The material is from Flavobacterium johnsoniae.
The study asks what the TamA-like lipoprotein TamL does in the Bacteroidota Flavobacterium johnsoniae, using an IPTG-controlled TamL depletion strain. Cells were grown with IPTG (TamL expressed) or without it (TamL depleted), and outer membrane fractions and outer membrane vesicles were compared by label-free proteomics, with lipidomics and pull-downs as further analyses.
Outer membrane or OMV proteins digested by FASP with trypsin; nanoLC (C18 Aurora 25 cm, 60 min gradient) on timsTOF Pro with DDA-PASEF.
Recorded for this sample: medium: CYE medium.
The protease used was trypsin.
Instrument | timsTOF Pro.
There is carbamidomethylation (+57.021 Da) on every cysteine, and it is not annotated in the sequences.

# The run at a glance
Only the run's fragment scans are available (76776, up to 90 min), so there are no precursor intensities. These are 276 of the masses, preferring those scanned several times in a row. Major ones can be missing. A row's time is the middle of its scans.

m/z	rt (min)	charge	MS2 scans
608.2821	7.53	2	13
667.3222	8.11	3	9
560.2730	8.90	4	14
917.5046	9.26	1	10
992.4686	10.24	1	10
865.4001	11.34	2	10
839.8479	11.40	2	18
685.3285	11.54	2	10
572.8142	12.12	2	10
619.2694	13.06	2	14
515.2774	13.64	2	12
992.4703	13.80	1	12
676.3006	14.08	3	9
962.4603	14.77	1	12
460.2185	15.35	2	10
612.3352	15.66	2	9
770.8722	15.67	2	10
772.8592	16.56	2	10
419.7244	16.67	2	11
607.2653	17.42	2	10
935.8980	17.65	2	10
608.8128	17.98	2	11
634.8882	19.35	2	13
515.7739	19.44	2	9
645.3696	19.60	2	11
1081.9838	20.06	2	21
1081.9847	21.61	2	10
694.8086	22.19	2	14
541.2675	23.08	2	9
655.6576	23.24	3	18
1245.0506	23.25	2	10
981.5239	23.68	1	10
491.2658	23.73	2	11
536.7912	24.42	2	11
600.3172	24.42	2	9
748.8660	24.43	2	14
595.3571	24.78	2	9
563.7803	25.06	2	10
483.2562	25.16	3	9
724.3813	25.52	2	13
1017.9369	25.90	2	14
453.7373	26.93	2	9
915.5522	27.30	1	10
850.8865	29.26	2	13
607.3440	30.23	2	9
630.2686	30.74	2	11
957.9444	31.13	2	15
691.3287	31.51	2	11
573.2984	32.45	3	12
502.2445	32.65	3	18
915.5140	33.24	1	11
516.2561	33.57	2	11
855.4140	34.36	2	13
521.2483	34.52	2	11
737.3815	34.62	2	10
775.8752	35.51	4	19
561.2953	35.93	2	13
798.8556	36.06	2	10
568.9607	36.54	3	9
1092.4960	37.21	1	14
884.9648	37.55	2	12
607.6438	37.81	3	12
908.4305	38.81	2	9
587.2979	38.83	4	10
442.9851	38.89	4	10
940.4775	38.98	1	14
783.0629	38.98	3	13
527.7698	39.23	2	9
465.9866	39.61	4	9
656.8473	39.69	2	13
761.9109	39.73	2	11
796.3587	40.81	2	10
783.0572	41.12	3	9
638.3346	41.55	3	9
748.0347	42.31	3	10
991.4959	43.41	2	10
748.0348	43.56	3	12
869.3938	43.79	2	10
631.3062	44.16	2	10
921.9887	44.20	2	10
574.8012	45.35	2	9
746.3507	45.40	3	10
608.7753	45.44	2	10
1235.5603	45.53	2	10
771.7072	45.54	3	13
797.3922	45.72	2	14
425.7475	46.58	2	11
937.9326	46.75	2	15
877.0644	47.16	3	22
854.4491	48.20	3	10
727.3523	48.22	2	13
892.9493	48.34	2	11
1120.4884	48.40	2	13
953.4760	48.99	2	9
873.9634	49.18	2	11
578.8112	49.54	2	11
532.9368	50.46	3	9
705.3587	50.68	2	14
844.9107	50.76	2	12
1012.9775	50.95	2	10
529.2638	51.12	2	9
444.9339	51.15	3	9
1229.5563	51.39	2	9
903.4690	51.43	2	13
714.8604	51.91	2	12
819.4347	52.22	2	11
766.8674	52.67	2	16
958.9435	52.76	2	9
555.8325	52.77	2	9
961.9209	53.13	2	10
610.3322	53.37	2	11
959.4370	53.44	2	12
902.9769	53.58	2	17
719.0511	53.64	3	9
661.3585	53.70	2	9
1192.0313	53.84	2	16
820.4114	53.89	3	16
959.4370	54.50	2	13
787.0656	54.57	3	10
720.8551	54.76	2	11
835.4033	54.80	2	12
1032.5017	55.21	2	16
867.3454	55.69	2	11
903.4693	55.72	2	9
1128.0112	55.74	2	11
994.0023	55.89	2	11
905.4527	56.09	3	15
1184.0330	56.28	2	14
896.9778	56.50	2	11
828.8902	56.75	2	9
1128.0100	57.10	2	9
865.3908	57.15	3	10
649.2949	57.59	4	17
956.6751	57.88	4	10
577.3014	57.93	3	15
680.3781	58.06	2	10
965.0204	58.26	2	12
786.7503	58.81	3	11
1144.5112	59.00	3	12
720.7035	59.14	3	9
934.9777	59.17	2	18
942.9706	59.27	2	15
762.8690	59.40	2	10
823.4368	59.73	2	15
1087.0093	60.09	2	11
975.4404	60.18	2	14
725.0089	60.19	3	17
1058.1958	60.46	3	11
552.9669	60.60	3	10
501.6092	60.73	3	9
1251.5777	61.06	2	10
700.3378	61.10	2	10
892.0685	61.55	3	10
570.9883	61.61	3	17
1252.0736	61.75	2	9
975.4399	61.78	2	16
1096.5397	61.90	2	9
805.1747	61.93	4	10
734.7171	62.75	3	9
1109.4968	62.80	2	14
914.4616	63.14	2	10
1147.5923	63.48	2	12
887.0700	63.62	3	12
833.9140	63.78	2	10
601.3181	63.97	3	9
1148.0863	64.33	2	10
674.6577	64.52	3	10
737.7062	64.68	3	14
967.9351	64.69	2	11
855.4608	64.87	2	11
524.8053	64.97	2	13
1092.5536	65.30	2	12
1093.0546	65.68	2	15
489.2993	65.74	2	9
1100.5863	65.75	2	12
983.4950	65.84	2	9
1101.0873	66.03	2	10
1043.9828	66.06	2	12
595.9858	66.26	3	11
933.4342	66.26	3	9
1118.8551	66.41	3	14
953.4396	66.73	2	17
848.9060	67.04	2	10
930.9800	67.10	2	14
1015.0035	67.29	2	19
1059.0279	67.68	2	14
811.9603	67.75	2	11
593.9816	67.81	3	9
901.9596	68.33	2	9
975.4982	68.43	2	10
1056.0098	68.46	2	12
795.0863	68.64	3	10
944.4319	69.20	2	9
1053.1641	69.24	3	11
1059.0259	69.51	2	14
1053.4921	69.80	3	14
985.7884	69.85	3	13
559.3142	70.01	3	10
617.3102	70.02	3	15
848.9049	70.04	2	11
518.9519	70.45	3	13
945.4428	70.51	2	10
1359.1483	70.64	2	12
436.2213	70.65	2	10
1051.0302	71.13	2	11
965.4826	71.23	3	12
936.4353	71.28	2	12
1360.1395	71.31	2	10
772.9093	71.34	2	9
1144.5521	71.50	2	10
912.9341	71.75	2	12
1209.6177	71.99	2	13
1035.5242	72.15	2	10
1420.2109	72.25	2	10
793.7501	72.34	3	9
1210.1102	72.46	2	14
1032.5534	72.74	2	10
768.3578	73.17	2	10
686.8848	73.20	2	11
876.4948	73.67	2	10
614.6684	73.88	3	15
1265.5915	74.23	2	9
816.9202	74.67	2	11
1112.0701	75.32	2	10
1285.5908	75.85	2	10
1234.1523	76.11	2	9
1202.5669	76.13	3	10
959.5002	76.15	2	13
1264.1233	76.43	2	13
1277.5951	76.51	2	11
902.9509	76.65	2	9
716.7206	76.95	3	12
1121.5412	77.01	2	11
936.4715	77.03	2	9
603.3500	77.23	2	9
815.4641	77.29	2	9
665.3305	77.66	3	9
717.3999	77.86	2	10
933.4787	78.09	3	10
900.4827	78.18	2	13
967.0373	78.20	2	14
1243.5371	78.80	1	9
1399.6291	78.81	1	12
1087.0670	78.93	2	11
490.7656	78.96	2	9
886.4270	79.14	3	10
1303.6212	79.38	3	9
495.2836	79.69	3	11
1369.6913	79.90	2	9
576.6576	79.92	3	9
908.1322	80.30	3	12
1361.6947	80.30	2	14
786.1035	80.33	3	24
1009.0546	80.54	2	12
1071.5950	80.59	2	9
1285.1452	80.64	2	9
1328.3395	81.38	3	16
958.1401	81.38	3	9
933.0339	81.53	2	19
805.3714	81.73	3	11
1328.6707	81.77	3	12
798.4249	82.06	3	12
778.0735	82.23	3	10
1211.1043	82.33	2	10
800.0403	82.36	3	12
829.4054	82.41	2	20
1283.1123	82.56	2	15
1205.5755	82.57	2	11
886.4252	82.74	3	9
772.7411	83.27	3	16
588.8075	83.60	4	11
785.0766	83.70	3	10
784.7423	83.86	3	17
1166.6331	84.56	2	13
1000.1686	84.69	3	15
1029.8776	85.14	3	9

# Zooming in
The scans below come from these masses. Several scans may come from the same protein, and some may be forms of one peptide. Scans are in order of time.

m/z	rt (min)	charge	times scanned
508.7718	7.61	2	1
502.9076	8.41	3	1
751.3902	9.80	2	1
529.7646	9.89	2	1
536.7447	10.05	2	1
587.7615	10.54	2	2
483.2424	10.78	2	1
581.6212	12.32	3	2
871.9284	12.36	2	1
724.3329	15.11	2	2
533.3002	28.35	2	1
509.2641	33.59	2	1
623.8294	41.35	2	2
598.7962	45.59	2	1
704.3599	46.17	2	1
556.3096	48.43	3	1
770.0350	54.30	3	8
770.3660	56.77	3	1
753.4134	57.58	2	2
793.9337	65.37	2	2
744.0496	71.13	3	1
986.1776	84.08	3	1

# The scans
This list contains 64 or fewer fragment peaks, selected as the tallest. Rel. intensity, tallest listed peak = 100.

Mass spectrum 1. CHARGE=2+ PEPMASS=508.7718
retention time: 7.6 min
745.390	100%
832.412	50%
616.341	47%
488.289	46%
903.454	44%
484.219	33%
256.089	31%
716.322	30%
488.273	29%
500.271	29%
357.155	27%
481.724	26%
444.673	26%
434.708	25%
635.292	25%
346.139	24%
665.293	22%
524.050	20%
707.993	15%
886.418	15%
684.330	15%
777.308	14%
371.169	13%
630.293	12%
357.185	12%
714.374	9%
Annotation: 371.169 is int QGNA; 488.289 is y5; 616.341 is y6; 745.390 is y7; 832.412 is y8; 886.418 is y9-NH3; 903.454 is y9
Best hit: IASEQGNAVK
Reliability: 0.99

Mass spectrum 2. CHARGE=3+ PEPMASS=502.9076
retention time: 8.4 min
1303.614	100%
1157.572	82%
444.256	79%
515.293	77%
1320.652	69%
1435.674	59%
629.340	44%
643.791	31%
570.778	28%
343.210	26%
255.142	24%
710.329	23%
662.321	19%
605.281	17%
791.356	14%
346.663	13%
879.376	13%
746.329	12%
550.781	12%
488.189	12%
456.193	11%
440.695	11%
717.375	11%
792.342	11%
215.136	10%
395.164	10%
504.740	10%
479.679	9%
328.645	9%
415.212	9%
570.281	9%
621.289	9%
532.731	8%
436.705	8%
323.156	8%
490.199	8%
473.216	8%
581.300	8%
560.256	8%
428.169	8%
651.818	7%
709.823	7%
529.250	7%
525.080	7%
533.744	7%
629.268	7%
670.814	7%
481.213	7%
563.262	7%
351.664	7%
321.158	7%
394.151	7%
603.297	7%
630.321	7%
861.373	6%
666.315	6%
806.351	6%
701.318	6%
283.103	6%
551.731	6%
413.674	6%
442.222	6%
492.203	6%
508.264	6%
Annotation: 255.142 is y2-NH3; 343.210 is y3; 444.256 is y4; 515.293 is y5; 550.781 is y10++; 563.262 is b5; 570.281 is y11-H2O++; 570.778 is y11-NH3++; 629.340 is y6; 651.818 is y12-H2O++; 709.823 is y13-NH3++; 791.356 is b7; 1157.572 is y11; 1303.614 is y12-NH3; 1320.652 is y12; 1435.674 is y13
Best hit: ADYGRNNSNATAPR
Reliability: 0.99

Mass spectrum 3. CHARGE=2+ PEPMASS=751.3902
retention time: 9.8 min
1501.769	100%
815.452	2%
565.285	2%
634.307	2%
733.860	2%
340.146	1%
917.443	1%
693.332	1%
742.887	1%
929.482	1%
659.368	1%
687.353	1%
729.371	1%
Annotation: 565.285 is b11++; 687.353 is b6; 693.332 is y13-NH3++; 742.887 is precursor-NH3++; 815.452 is y8; 929.482 is y9; 1501.769 is precursor
Best hit: VTSRENSAAVNTPR
Reliability: 0.60
Not ruled out: anything else [0.40]

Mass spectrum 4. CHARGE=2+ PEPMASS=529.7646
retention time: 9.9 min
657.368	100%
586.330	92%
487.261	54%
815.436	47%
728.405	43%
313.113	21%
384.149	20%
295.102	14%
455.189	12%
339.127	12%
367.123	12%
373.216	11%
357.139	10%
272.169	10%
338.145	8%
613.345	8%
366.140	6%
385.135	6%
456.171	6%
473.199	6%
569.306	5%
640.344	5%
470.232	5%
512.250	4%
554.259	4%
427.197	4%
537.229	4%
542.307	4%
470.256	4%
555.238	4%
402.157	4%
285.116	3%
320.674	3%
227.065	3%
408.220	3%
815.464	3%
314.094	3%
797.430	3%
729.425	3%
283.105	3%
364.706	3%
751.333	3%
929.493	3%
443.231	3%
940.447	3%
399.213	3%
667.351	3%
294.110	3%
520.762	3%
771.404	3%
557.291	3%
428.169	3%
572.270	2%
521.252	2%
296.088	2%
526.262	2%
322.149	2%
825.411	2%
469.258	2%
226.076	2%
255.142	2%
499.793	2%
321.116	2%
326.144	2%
Annotation: 227.065 is b2-NH3; 255.142 is y2-NH3; 272.169 is y2; 313.113 is b3-H2O; 314.094 is b3-NH3; 320.674 is y6-NH3++; 364.706 is y7++; 373.216 is y3; 384.149 is b4-H2O; 385.135 is b4-NH3; 399.213 is y8-H2O++; 402.157 is b4; 408.220 is y8++; 455.189 is b5-H2O; 456.171 is b5-NH3; 470.232 is y4-NH3; 473.199 is b5; 487.261 is y4; 520.762 is precursor-H2O++; 521.252 is precursor-NH3++; 554.259 is b6-H2O; 555.238 is b6-NH3; 569.306 is y5-NH3; 572.270 is b6; 586.330 is y5; 640.344 is y6-NH3; 657.368 is y6; 728.405 is y7; 797.430 is y8-H2O; 815.436 is y8
Best hit: ENSAAVNTPR
Reliability: 0.99

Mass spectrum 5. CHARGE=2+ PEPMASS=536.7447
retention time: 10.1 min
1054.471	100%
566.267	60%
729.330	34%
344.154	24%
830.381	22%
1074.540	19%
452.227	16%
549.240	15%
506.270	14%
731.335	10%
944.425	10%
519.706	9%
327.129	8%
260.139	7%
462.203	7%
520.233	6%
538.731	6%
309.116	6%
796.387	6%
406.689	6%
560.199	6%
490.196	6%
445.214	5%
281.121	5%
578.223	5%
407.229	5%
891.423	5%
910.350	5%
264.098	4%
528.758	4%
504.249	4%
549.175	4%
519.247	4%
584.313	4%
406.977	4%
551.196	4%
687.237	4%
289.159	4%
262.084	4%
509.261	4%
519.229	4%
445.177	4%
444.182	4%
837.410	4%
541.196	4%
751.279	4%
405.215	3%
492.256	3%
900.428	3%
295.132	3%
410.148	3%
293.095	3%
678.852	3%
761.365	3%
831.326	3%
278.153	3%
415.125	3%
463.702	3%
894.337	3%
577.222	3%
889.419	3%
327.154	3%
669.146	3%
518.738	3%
Annotation: 289.159 is y2; 327.129 is b3-NH3; 344.154 is b3; 406.689 is y6-H2O++; 452.227 is y3; 463.702 is y7-H2O++; 490.196 is b4-NH3; 549.240 is y4-NH3; 566.267 is y4; 729.330 is y5; 830.381 is y6; 944.425 is y7
Best hit: QNTYNYNR
Reliability: 0.99

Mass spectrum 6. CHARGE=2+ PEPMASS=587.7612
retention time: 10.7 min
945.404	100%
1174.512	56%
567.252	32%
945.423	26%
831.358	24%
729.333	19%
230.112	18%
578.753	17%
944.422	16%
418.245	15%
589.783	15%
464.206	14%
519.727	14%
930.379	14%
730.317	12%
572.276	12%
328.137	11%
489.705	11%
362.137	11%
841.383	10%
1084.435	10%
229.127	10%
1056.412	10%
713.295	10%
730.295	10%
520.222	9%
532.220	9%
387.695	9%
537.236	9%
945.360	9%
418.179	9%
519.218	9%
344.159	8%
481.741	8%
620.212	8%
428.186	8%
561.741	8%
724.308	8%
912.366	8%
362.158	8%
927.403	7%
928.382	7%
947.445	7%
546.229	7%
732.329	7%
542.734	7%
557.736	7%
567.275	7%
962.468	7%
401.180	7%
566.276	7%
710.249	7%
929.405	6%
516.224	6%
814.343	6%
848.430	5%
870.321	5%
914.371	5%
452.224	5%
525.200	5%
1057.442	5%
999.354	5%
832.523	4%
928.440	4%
Annotation: 230.112 is b2; 344.159 is b3; 452.224 is y3; 464.206 is y7-H2O++; 537.236 is y8++; 567.252 is y4; 578.753 is precursor-H2O++; 713.295 is y5-NH3; 730.317 is y5; 814.343 is y6-NH3; 831.358 is y6; 927.403 is y7-H2O; 928.382 is y7-NH3; 945.404 is y7; 1174.512 is precursor
Best hit: TQNTYN(deam)YNR
Reliability: 0.90
Not ruled out: TQNTYNYN(deam)R [0.10]
The site of the modification is ambiguous.

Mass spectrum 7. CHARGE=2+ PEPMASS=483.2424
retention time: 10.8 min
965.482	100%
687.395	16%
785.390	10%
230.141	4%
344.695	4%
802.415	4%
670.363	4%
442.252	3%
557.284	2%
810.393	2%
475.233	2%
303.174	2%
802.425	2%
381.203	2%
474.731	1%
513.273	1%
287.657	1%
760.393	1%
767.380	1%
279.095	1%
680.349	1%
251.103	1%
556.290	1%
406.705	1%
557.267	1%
Annotation: 251.103 is a2; 279.095 is b2; 287.657 is y4++; 442.252 is y3-NH3; 474.731 is precursor-NH3++; 475.233 is precursor-NH3++ 13C; 556.290 is y4-H2O; 557.284 is y4-NH3; 670.363 is y5-NH3; 687.395 is y5; 785.390 is y6-NH3; 802.415 is y6; 965.482 is precursor
Best hit: YDLDQRR
Reliability: 0.99

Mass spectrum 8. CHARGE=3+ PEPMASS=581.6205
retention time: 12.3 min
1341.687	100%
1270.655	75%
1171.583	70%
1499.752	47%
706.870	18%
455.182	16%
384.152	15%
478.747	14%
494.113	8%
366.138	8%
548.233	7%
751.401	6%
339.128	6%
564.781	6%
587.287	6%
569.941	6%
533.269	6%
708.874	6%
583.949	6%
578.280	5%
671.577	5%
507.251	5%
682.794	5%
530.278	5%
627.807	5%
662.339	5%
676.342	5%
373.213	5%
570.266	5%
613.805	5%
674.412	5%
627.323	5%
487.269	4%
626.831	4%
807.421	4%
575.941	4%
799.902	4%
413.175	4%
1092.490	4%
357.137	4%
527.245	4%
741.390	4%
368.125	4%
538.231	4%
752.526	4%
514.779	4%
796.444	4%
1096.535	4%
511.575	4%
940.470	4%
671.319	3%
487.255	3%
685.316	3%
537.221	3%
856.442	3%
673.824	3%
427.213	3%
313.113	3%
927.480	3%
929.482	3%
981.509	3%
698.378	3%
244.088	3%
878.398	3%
Against scan 4, the neutral mass is about 684.33 Da heavier. Shared peaks include scan 4's y3 and y4. Shifted by that mass, divided by the ion's charge: scan 4's y5 to 1270.655 (y11 here), y6 to 1341.687 (y12 here), y7++ to 706.870 (y13++ here), y8 to 1499.752 (y14 here).
Annotation: 313.113 is b3-H2O; 373.213 is y3; 384.152 is b4-H2O; 455.182 is b5-H2O; 478.747 is y8++; 487.255 is y4; 575.941 is precursor-NH3+++; 626.831 is y11-H2O++; 627.323 is y11-NH3++; 662.339 is y12-H2O++; 685.316 is y6-H2O; 706.870 is y13++; 741.390 is y14-H2O++; 1171.583 is y10; 1270.655 is y11; 1341.687 is y12; 1499.752 is y14
Best hit: ENSAAVNTPRTDNTPR
Reliability: 0.99

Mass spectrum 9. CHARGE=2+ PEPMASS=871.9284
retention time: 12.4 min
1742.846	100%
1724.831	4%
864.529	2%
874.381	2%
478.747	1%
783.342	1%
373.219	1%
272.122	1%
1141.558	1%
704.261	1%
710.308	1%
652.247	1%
Annotation: 373.219 is y3; 478.747 is y8++; 1141.558 is b11; 1742.846 is precursor
Best hit: ENSAAVNTPRTDNTPR
Reliability: 0.60
Not ruled out: anything else [0.40]

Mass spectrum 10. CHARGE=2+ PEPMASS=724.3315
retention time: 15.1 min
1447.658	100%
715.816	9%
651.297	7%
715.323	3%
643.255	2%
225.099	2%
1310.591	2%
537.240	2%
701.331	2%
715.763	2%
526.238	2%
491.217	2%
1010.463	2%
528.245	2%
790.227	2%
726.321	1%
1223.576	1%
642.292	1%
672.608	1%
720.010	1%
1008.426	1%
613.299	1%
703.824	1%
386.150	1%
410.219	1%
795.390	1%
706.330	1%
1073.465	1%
Annotation: 225.099 is b2; 528.245 is b9-H2O++; 537.240 is b9++; 642.292 is b11-H2O++; 651.297 is b11++; 715.323 is precursor-H2O++; 715.816 is precursor-NH3++; 795.390 is b7; 1010.463 is y8; 1073.465 is b9; 1223.576 is y10; 1310.591 is y11; 1447.658 is precursor
Best hit: HSNVSNRYDLDQ
Reliability: 0.99

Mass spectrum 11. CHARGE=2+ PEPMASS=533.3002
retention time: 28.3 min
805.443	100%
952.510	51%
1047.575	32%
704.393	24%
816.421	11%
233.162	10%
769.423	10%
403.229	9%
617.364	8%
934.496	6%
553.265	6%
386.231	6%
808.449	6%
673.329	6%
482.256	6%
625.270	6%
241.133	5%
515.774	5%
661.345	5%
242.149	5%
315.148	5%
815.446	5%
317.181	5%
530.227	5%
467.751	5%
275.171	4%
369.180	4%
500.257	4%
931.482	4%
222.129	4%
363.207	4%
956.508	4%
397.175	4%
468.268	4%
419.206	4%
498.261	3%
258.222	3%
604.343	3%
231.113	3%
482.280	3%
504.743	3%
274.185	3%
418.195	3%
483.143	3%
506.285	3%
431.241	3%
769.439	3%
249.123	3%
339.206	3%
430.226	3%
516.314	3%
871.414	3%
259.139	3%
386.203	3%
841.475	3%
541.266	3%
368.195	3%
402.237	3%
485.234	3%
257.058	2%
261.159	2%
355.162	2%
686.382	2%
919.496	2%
Annotation: 231.113 is int FT-H2O; 233.162 is a2; 242.149 is int IQ; 249.123 is int FT; 261.159 is b2; 275.171 is y2; 386.203 is y3-NH3; 403.229 is y3; 430.226 is int STIQ; 467.751 is y8-H2O++; 516.314 is y4; 617.364 is y5; 686.382 is y6-H2O; 704.393 is y6; 805.443 is y7; 919.496 is b8; 934.496 is y8-H2O; 952.510 is y8
Best hit: IFTSTIQQK
Reliability: 0.99

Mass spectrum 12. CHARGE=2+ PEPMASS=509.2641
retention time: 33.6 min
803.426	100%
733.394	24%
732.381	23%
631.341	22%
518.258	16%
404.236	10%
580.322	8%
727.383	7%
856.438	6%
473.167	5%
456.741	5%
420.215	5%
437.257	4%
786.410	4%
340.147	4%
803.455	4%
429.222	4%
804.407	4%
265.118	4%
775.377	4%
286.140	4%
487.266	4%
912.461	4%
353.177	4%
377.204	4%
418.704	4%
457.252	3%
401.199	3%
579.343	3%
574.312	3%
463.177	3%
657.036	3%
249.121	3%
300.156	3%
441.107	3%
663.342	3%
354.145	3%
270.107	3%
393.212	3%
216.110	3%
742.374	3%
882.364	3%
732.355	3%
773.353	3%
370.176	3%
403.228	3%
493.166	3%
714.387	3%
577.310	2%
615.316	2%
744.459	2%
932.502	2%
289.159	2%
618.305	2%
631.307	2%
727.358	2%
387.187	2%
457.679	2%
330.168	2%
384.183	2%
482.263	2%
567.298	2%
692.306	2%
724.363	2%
Annotation: 286.140 is b3; 330.168 is int TID; 387.187 is b4; 393.212 is y7-H2O++; 403.228 is y3; 482.263 is b5-H2O; 518.258 is y4; 631.341 is y5; 714.387 is y6-H2O; 732.381 is y6; 803.426 is y7
Best hit: DVATIDVER
Reliability: 0.99

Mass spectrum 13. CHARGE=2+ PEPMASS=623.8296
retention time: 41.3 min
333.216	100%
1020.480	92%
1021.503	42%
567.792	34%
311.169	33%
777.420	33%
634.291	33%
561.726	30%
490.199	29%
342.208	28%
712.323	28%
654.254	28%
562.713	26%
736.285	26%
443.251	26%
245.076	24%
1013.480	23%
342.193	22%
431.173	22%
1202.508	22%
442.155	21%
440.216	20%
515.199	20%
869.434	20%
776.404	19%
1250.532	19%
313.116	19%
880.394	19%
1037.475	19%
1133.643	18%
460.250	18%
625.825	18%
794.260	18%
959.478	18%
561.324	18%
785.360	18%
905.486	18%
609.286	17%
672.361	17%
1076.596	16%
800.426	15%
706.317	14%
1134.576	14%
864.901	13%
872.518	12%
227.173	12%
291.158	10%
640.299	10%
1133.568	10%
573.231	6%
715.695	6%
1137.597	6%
Annotation: 227.173 is b2; 333.216 is y3; 342.208 is b3; 561.324 is y5; 672.361 is y6-NH3; 776.404 is y7; 1020.480 is y9; 1133.568 is y10; 1134.576 is y10 13C
Best hit: LIDESQLDVSK
Reliability: 0.99

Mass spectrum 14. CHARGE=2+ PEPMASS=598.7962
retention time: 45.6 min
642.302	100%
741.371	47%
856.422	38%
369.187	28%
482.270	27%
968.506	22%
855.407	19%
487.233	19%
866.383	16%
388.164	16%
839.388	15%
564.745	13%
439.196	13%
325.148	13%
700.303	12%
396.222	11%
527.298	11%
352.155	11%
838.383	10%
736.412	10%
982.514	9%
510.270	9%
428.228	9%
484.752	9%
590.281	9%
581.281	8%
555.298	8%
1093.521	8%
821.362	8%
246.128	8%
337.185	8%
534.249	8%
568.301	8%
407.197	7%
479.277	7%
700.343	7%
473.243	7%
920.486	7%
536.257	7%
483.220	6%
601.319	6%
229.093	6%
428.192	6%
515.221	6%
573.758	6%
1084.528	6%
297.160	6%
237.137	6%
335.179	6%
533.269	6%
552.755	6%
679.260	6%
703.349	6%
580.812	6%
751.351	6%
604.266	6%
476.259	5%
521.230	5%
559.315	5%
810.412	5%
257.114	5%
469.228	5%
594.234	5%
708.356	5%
Annotation: 229.093 is b2; 237.137 is y2-H2O; 325.148 is b3-NH3; 369.187 is y3; 388.164 is int CIN; 439.196 is b4-NH3; 482.270 is y4; 484.752 is y8++; 487.233 is int INVC; 590.281 is precursor-NH3++; 642.302 is y5; 741.371 is y6; 838.383 is y7-NH3; 855.407 is y7; 968.506 is y8
Best hit: NNINVCINVH
Reliability: 0.99

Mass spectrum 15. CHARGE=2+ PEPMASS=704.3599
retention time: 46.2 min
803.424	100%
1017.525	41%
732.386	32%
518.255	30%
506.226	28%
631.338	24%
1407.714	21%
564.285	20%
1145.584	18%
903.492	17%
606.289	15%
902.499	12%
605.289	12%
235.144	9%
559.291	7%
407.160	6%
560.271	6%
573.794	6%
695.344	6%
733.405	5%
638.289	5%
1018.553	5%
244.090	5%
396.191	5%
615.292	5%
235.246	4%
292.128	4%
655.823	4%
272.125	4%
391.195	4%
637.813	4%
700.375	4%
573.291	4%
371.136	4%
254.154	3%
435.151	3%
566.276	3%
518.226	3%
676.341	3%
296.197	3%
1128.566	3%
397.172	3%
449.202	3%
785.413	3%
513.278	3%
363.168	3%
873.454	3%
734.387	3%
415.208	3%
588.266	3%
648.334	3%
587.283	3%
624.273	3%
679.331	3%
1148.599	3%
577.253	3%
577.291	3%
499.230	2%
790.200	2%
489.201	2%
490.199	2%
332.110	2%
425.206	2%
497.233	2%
Compared with scan 12, the neutral mass is about 390.19 Da heavier. Shared peaks include that scan's y4, y5, y6 and y7. Shifted by that mass: that scan's b3 to 676.341 (b6 here).
Annotation: 235.144 is a2; 244.090 is int QD; 292.128 is int YQ; 391.195 is b3; 489.201 is b4-NH3; 506.226 is b4; 518.255 is y4; 564.285 is y10-H2O++; 573.291 is y10++; 587.283 is b5-H2O; 588.266 is b5-NH3; 605.289 is b5; 631.338 is y5; 648.334 is a6; 676.341 is b6; 695.344 is precursor-H2O++; 732.386 is y6; 785.413 is y7-H2O; 803.424 is y7; 902.499 is y8; 1017.525 is y9; 1128.566 is y10-NH3; 1145.584 is y10; 1407.714 is precursor
Best hit: VYQDVATIDVER
Reliability: 0.99

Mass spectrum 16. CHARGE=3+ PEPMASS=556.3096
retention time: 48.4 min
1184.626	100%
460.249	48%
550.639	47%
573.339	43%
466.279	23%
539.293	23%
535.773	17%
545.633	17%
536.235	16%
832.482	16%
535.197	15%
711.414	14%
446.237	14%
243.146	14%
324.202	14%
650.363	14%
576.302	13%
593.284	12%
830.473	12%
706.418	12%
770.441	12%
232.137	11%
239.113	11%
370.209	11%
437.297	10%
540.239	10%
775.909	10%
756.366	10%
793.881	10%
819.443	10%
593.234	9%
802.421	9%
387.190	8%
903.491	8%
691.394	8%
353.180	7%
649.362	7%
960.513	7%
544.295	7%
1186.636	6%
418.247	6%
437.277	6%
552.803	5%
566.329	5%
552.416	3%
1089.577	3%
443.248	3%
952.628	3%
Annotation: 232.137 is y2; 239.113 is b2-H2O; 353.180 is b3-NH3; 370.209 is b3; 387.190 is int EEK; 460.249 is y4; 535.773 is y9-NH3++; 544.295 is y9++; 550.639 is precursor-NH3+++; 573.339 is y5; 649.362 is y11++; 819.443 is b7-H2O; 830.473 is y7; 1184.626 is y10
Best hit: QQLIPQEEKLEVGR
Reliability: 0.99

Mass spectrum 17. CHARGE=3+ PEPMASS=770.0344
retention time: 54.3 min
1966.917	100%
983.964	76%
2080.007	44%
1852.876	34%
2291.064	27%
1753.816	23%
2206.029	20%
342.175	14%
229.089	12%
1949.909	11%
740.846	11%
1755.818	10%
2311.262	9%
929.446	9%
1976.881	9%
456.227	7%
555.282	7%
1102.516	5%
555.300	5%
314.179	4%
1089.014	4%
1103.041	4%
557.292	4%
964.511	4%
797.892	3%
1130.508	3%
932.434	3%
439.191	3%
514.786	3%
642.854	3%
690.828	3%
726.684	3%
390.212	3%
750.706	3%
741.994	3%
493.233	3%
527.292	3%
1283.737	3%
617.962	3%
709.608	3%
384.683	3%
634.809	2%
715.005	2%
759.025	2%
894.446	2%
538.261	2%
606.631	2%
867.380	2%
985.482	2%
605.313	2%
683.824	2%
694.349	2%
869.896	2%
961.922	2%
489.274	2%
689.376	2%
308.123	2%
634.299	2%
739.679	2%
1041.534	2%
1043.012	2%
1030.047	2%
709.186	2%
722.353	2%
Compared with scan 14, this peptide measures about 1111.50 Da heavier. The peaks in common include that scan's b2. Shifted by that mass: that scan's y5 to 1753.816 (y14 here), y6 to 1852.876 (y15 here), y7 to 1966.917 (y16 here), y8 to 2080.007 (y17 here).
Annotation: 229.089 is b2; 314.179 is a3; 342.175 is b3; 390.212 is y3; 439.191 is b4-NH3; 456.227 is b4; 489.274 is y4; 527.292 is a5; 538.261 is b5-NH3; 555.282 is b5; 634.299 is y10++; 683.824 is y11++; 740.846 is y12++; 929.446 is y7; 983.964 is y16++; 1041.534 is b9; 1089.014 is y18-NH3++; 1130.508 is y9; 1753.816 is y14; 1852.876 is y15; 1949.909 is y16-NH3; 1966.917 is y16; 2080.007 is y17
Best hit: NNINVCINVHNSYNYVNTR
Reliability: 0.99

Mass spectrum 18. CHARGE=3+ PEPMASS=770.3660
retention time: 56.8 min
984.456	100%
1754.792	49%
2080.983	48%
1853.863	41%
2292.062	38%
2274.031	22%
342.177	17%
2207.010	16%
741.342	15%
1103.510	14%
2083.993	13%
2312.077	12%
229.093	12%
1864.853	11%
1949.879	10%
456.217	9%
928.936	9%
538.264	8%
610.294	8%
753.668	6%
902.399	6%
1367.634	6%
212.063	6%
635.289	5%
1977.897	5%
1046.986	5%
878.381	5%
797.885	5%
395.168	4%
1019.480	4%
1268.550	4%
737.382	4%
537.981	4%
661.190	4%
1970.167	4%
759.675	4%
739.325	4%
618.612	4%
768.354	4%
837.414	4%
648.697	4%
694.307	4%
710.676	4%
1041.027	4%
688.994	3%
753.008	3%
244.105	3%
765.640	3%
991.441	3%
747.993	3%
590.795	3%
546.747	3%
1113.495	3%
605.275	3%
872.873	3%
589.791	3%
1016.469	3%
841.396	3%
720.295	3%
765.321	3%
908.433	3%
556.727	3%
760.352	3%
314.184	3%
Relative to scan 17, the neutral mass is about 0.99 Da heavier. Shared peaks include that scan's b2, b3 and b4. Moved by the same mass, divided by the ion's charge: that scan's y12++ to 741.342, y14 to 1754.792, y15 to 1853.863, y16++ to 984.456, y17 to 2080.983.
Annotation: 212.063 is b2-NH3; 229.093 is b2; 314.184 is a3; 342.177 is b3; 456.217 is b4; 538.264 is b5-NH3; 589.791 is b10++; 741.342 is y12++; 797.885 is y13++; 902.399 is b15-NH3++; 984.456 is y16++; 1113.495 is y9-H2O; 1367.634 is y11; 1754.792 is y14; 1853.863 is y15; 1949.879 is y16-H2O; 2080.983 is y17
Best hit: NNINVCINVHN(deam)SYNYVNTR
Reliability: 0.80
Not ruled out: NNINVCINVHNSYN(deam)YVNTR [0.10]; NNINVCINVHNSYNYVN(deam)TR [0.05]
The site of the modification is ambiguous.

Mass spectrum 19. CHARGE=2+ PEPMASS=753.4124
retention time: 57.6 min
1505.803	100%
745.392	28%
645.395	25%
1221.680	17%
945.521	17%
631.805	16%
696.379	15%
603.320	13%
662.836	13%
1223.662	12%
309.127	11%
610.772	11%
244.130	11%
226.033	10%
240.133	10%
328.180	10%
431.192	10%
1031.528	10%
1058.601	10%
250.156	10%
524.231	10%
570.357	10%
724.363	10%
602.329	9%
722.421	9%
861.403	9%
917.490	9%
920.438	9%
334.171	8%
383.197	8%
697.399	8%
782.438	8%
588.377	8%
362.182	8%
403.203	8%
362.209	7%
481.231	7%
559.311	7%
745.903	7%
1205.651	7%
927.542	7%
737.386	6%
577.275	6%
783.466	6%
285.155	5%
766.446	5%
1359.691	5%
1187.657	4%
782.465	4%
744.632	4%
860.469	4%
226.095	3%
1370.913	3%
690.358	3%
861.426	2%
Annotation: 244.130 is y2-NH3; 285.155 is b3; 362.209 is y3; 431.192 is b4-NH3; 570.357 is y5-H2O; 577.275 is int YLYH; 588.377 is y5; 602.329 is y10-H2O++; 645.395 is y6; 696.379 is y12++; 724.363 is b6; 782.465 is y7; 861.426 is b7; 945.521 is y8; 1031.528 is b9; 1058.601 is y9; 1221.680 is y10; 1359.691 is b12; 1505.803 is precursor
Best hit: NGIYLYHGILTNK
Reliability: 0.99

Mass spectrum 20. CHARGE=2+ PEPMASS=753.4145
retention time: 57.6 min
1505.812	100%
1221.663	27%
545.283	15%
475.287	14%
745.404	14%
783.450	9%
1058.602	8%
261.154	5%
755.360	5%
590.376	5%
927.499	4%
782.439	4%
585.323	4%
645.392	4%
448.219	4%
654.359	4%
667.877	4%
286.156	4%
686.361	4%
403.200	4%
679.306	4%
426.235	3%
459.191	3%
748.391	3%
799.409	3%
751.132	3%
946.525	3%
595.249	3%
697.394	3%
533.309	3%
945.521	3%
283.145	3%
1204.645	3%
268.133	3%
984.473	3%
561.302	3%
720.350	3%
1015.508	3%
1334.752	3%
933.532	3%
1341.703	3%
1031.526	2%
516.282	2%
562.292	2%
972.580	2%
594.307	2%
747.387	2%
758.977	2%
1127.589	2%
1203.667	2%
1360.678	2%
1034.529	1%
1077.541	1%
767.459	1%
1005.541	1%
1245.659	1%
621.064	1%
The same precursor as scan 19 and at about the same time. Shared peaks include that scan's b9, y6, y8, y9 and y10.
Annotation: 261.154 is y2; 268.133 is b3-NH3; 448.219 is b4; 475.287 is y4; 533.309 is a5; 561.302 is b5; 645.392 is y6; 667.877 is y11++; 927.499 is y8-H2O; 945.521 is y8; 946.525 is y8 13C; 1031.526 is b9; 1058.602 is y9; 1127.589 is b10-NH3; 1204.645 is y10-NH3; 1221.663 is y10; 1245.659 is b11; 1334.752 is y11; 1341.703 is b12-H2O; 1505.812 is precursor
Best hit: NGIYLYHGILTNK
Reliability: 0.99

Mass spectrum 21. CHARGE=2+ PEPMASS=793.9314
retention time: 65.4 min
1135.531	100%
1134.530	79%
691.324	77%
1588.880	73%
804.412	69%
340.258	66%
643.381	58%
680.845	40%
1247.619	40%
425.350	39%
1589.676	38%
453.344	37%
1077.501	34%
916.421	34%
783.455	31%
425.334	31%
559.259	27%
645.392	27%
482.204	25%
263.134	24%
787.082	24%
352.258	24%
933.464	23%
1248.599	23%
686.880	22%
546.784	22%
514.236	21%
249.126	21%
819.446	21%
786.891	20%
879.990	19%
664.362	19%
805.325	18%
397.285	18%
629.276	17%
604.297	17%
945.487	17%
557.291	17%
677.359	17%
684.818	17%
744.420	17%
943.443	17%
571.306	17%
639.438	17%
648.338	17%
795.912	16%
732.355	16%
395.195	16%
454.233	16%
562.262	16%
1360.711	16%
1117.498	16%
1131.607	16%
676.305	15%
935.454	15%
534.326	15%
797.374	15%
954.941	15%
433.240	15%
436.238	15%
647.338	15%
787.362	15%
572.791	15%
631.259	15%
Annotation: 340.258 is b3; 425.350 is a4; 453.344 is b4; 559.259 is y11-NH3++; 604.297 is y5; 680.845 is y13++; 691.324 is y6; 783.455 is b8; 804.412 is y7; 916.421 is y8-NH3; 933.464 is y8; 1077.501 is y10; 1117.498 is y11-NH3; 1134.530 is y11; 1135.531 is y11 13C; 1247.619 is y12; 1360.711 is y13
Best hit: LIILGGSEISENDVK
Reliability: 0.99

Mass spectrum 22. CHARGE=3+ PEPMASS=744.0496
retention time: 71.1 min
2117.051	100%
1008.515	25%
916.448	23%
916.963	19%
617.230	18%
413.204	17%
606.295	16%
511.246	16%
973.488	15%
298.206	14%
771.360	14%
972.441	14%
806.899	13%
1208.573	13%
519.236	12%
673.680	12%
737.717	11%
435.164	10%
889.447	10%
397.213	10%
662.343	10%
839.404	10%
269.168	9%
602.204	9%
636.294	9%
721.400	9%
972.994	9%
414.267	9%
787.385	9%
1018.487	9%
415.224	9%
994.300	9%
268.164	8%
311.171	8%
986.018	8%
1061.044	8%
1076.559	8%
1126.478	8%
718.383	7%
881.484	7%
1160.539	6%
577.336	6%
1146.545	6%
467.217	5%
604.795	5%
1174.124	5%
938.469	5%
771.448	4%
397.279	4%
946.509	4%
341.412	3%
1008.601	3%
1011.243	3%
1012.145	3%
Annotation: 268.164 is b3-H2O; 414.267 is y4; 577.336 is y5; 604.795 is y11++; 721.400 is y7; 916.448 is y16++; 972.994 is y17++; 973.488 is y17++ 13C; 1008.515 is y18++; 1208.573 is y11; 2117.051 is y19
Best hit: ITALAFEYIKDEDGSYPAVK
Reliability: 0.90

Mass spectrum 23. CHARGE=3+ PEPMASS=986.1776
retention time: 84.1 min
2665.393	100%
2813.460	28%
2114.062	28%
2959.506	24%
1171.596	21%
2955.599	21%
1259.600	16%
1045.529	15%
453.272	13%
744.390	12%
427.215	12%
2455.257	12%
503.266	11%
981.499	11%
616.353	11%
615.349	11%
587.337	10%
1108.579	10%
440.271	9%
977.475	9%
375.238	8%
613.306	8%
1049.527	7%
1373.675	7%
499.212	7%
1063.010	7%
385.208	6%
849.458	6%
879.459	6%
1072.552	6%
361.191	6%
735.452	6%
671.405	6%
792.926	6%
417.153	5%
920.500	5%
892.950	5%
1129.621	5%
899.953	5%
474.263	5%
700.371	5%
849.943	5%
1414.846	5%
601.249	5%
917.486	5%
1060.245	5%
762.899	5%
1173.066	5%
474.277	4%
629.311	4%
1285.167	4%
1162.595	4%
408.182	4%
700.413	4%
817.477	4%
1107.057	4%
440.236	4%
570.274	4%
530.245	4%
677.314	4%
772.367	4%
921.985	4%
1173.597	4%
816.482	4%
Annotation: 417.153 is int NCAA; 453.272 is int PLIE; 587.337 is y5; 615.349 is b6; 700.413 is y6; 744.390 is b7; 792.926 is y14++; 849.458 is y15++; 920.500 is y17++; 1045.529 is y9; 1107.057 is y20++; 1162.595 is y21-H2O++; 1171.596 is y21++; 1259.600 is b12; 2114.062 is y19; 2455.257 is y22; 2665.393 is y24
Best hit: SGFPLIEVNCAAIPSELIESELFGHVK
Reliability: 0.90

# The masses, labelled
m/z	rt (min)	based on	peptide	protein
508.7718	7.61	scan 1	IASEQGNAVK	Two component, sigma54 specific, transcriptional regulator, Fis family (A5F9S0)
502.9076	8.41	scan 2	ADYGRNNSNATAPR	Hypothetical lipoprotein (A5FAI4)
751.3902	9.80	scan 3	VTSRENSAAVNTPR (uncertain)	Hypothetical lipoprotein (A5FAI4), if the peptide is right
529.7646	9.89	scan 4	ENSAAVNTPR	Hypothetical lipoprotein (A5FAI4)
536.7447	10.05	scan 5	QNTYNYNR	Hypothetical lipoprotein (A5FAI4)
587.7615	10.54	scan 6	TQNTYN(deam)YNR (site uncertain)	Hypothetical lipoprotein (A5FAI4)
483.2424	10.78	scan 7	YDLDQRR	Hypothetical lipoprotein (A5FAI4)
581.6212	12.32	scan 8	ENSAAVNTPRTDNTPR	Hypothetical lipoprotein (A5FAI4)
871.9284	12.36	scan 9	ENSAAVNTPRTDNTPR (uncertain)	Hypothetical lipoprotein (A5FAI4), if the peptide is right
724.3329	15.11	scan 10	HSNVSNRYDLDQ	Hypothetical lipoprotein (A5FAI4)
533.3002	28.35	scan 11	IFTSTIQQK	alanine dehydrogenase (A0A1M6TTI4)
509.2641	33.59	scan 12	DVATIDVER	Hypothetical lipoprotein (A5FAI4)
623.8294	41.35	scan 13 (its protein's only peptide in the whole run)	LIDESQLDVSK	greA (rests on one peptide)
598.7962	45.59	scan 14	NNINVCINVH	Hypothetical lipoprotein (A5FAI4)
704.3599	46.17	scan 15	VYQDVATIDVER	Hypothetical lipoprotein (A5FAI4)
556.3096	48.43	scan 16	QQLIPQEEKLEVGR	alanine dehydrogenase (A0A1M6TTI4)
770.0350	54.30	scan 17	NNINVCINVHNSYNYVNTR	Hypothetical lipoprotein (A5FAI4)
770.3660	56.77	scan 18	NNINVCINVHN(deam)SYNYVNTR (site uncertain)	Hypothetical lipoprotein (A5FAI4)
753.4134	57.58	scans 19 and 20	NGIYLYHGILTNK	alanine dehydrogenase (A0A1M6TTI4)
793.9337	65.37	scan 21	LIILGGSEISENDVK	Two component, sigma54 specific, transcriptional regulator, Fis family (A5F9S0)
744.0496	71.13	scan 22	ITALAFEYIKDEDGSYPAVK	alanine dehydrogenase (A0A1M6TTI4)
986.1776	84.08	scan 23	SGFPLIEVNCAAIPSELIESELFGHVK	Two component, sigma54 specific, transcriptional regulator, Fis family (A5F9S0)

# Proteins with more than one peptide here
- Scans 1, 21 and 23: 3 peptides of Two component, sigma54 specific, transcriptional regulator, Fis family (Fjoh_5047, A5F9S0). These scans cover residues 189-215, 330-339 and 368-382 of its 387 residues.
- Scans 2, 4, 5, 6, 7, 8, 10, 12, 14, 15, 17 and 18: 11 peptides of Hypothetical lipoprotein (Fjoh_4779, A5FAI4). These scans cover residues 103-114, 185-203, 233-246, 255-263 and 297-326 of its 425 residues. Scans 3 and 9 may belong here too.
- Scans 11, 16, 19, 20 and 22: 4 peptides of alanine dehydrogenase (SAMN05444388_11076, A0A1M6TTI4). These scans cover residues 11-24, 140-159, 243-251 and 369-381 of its 399 residues.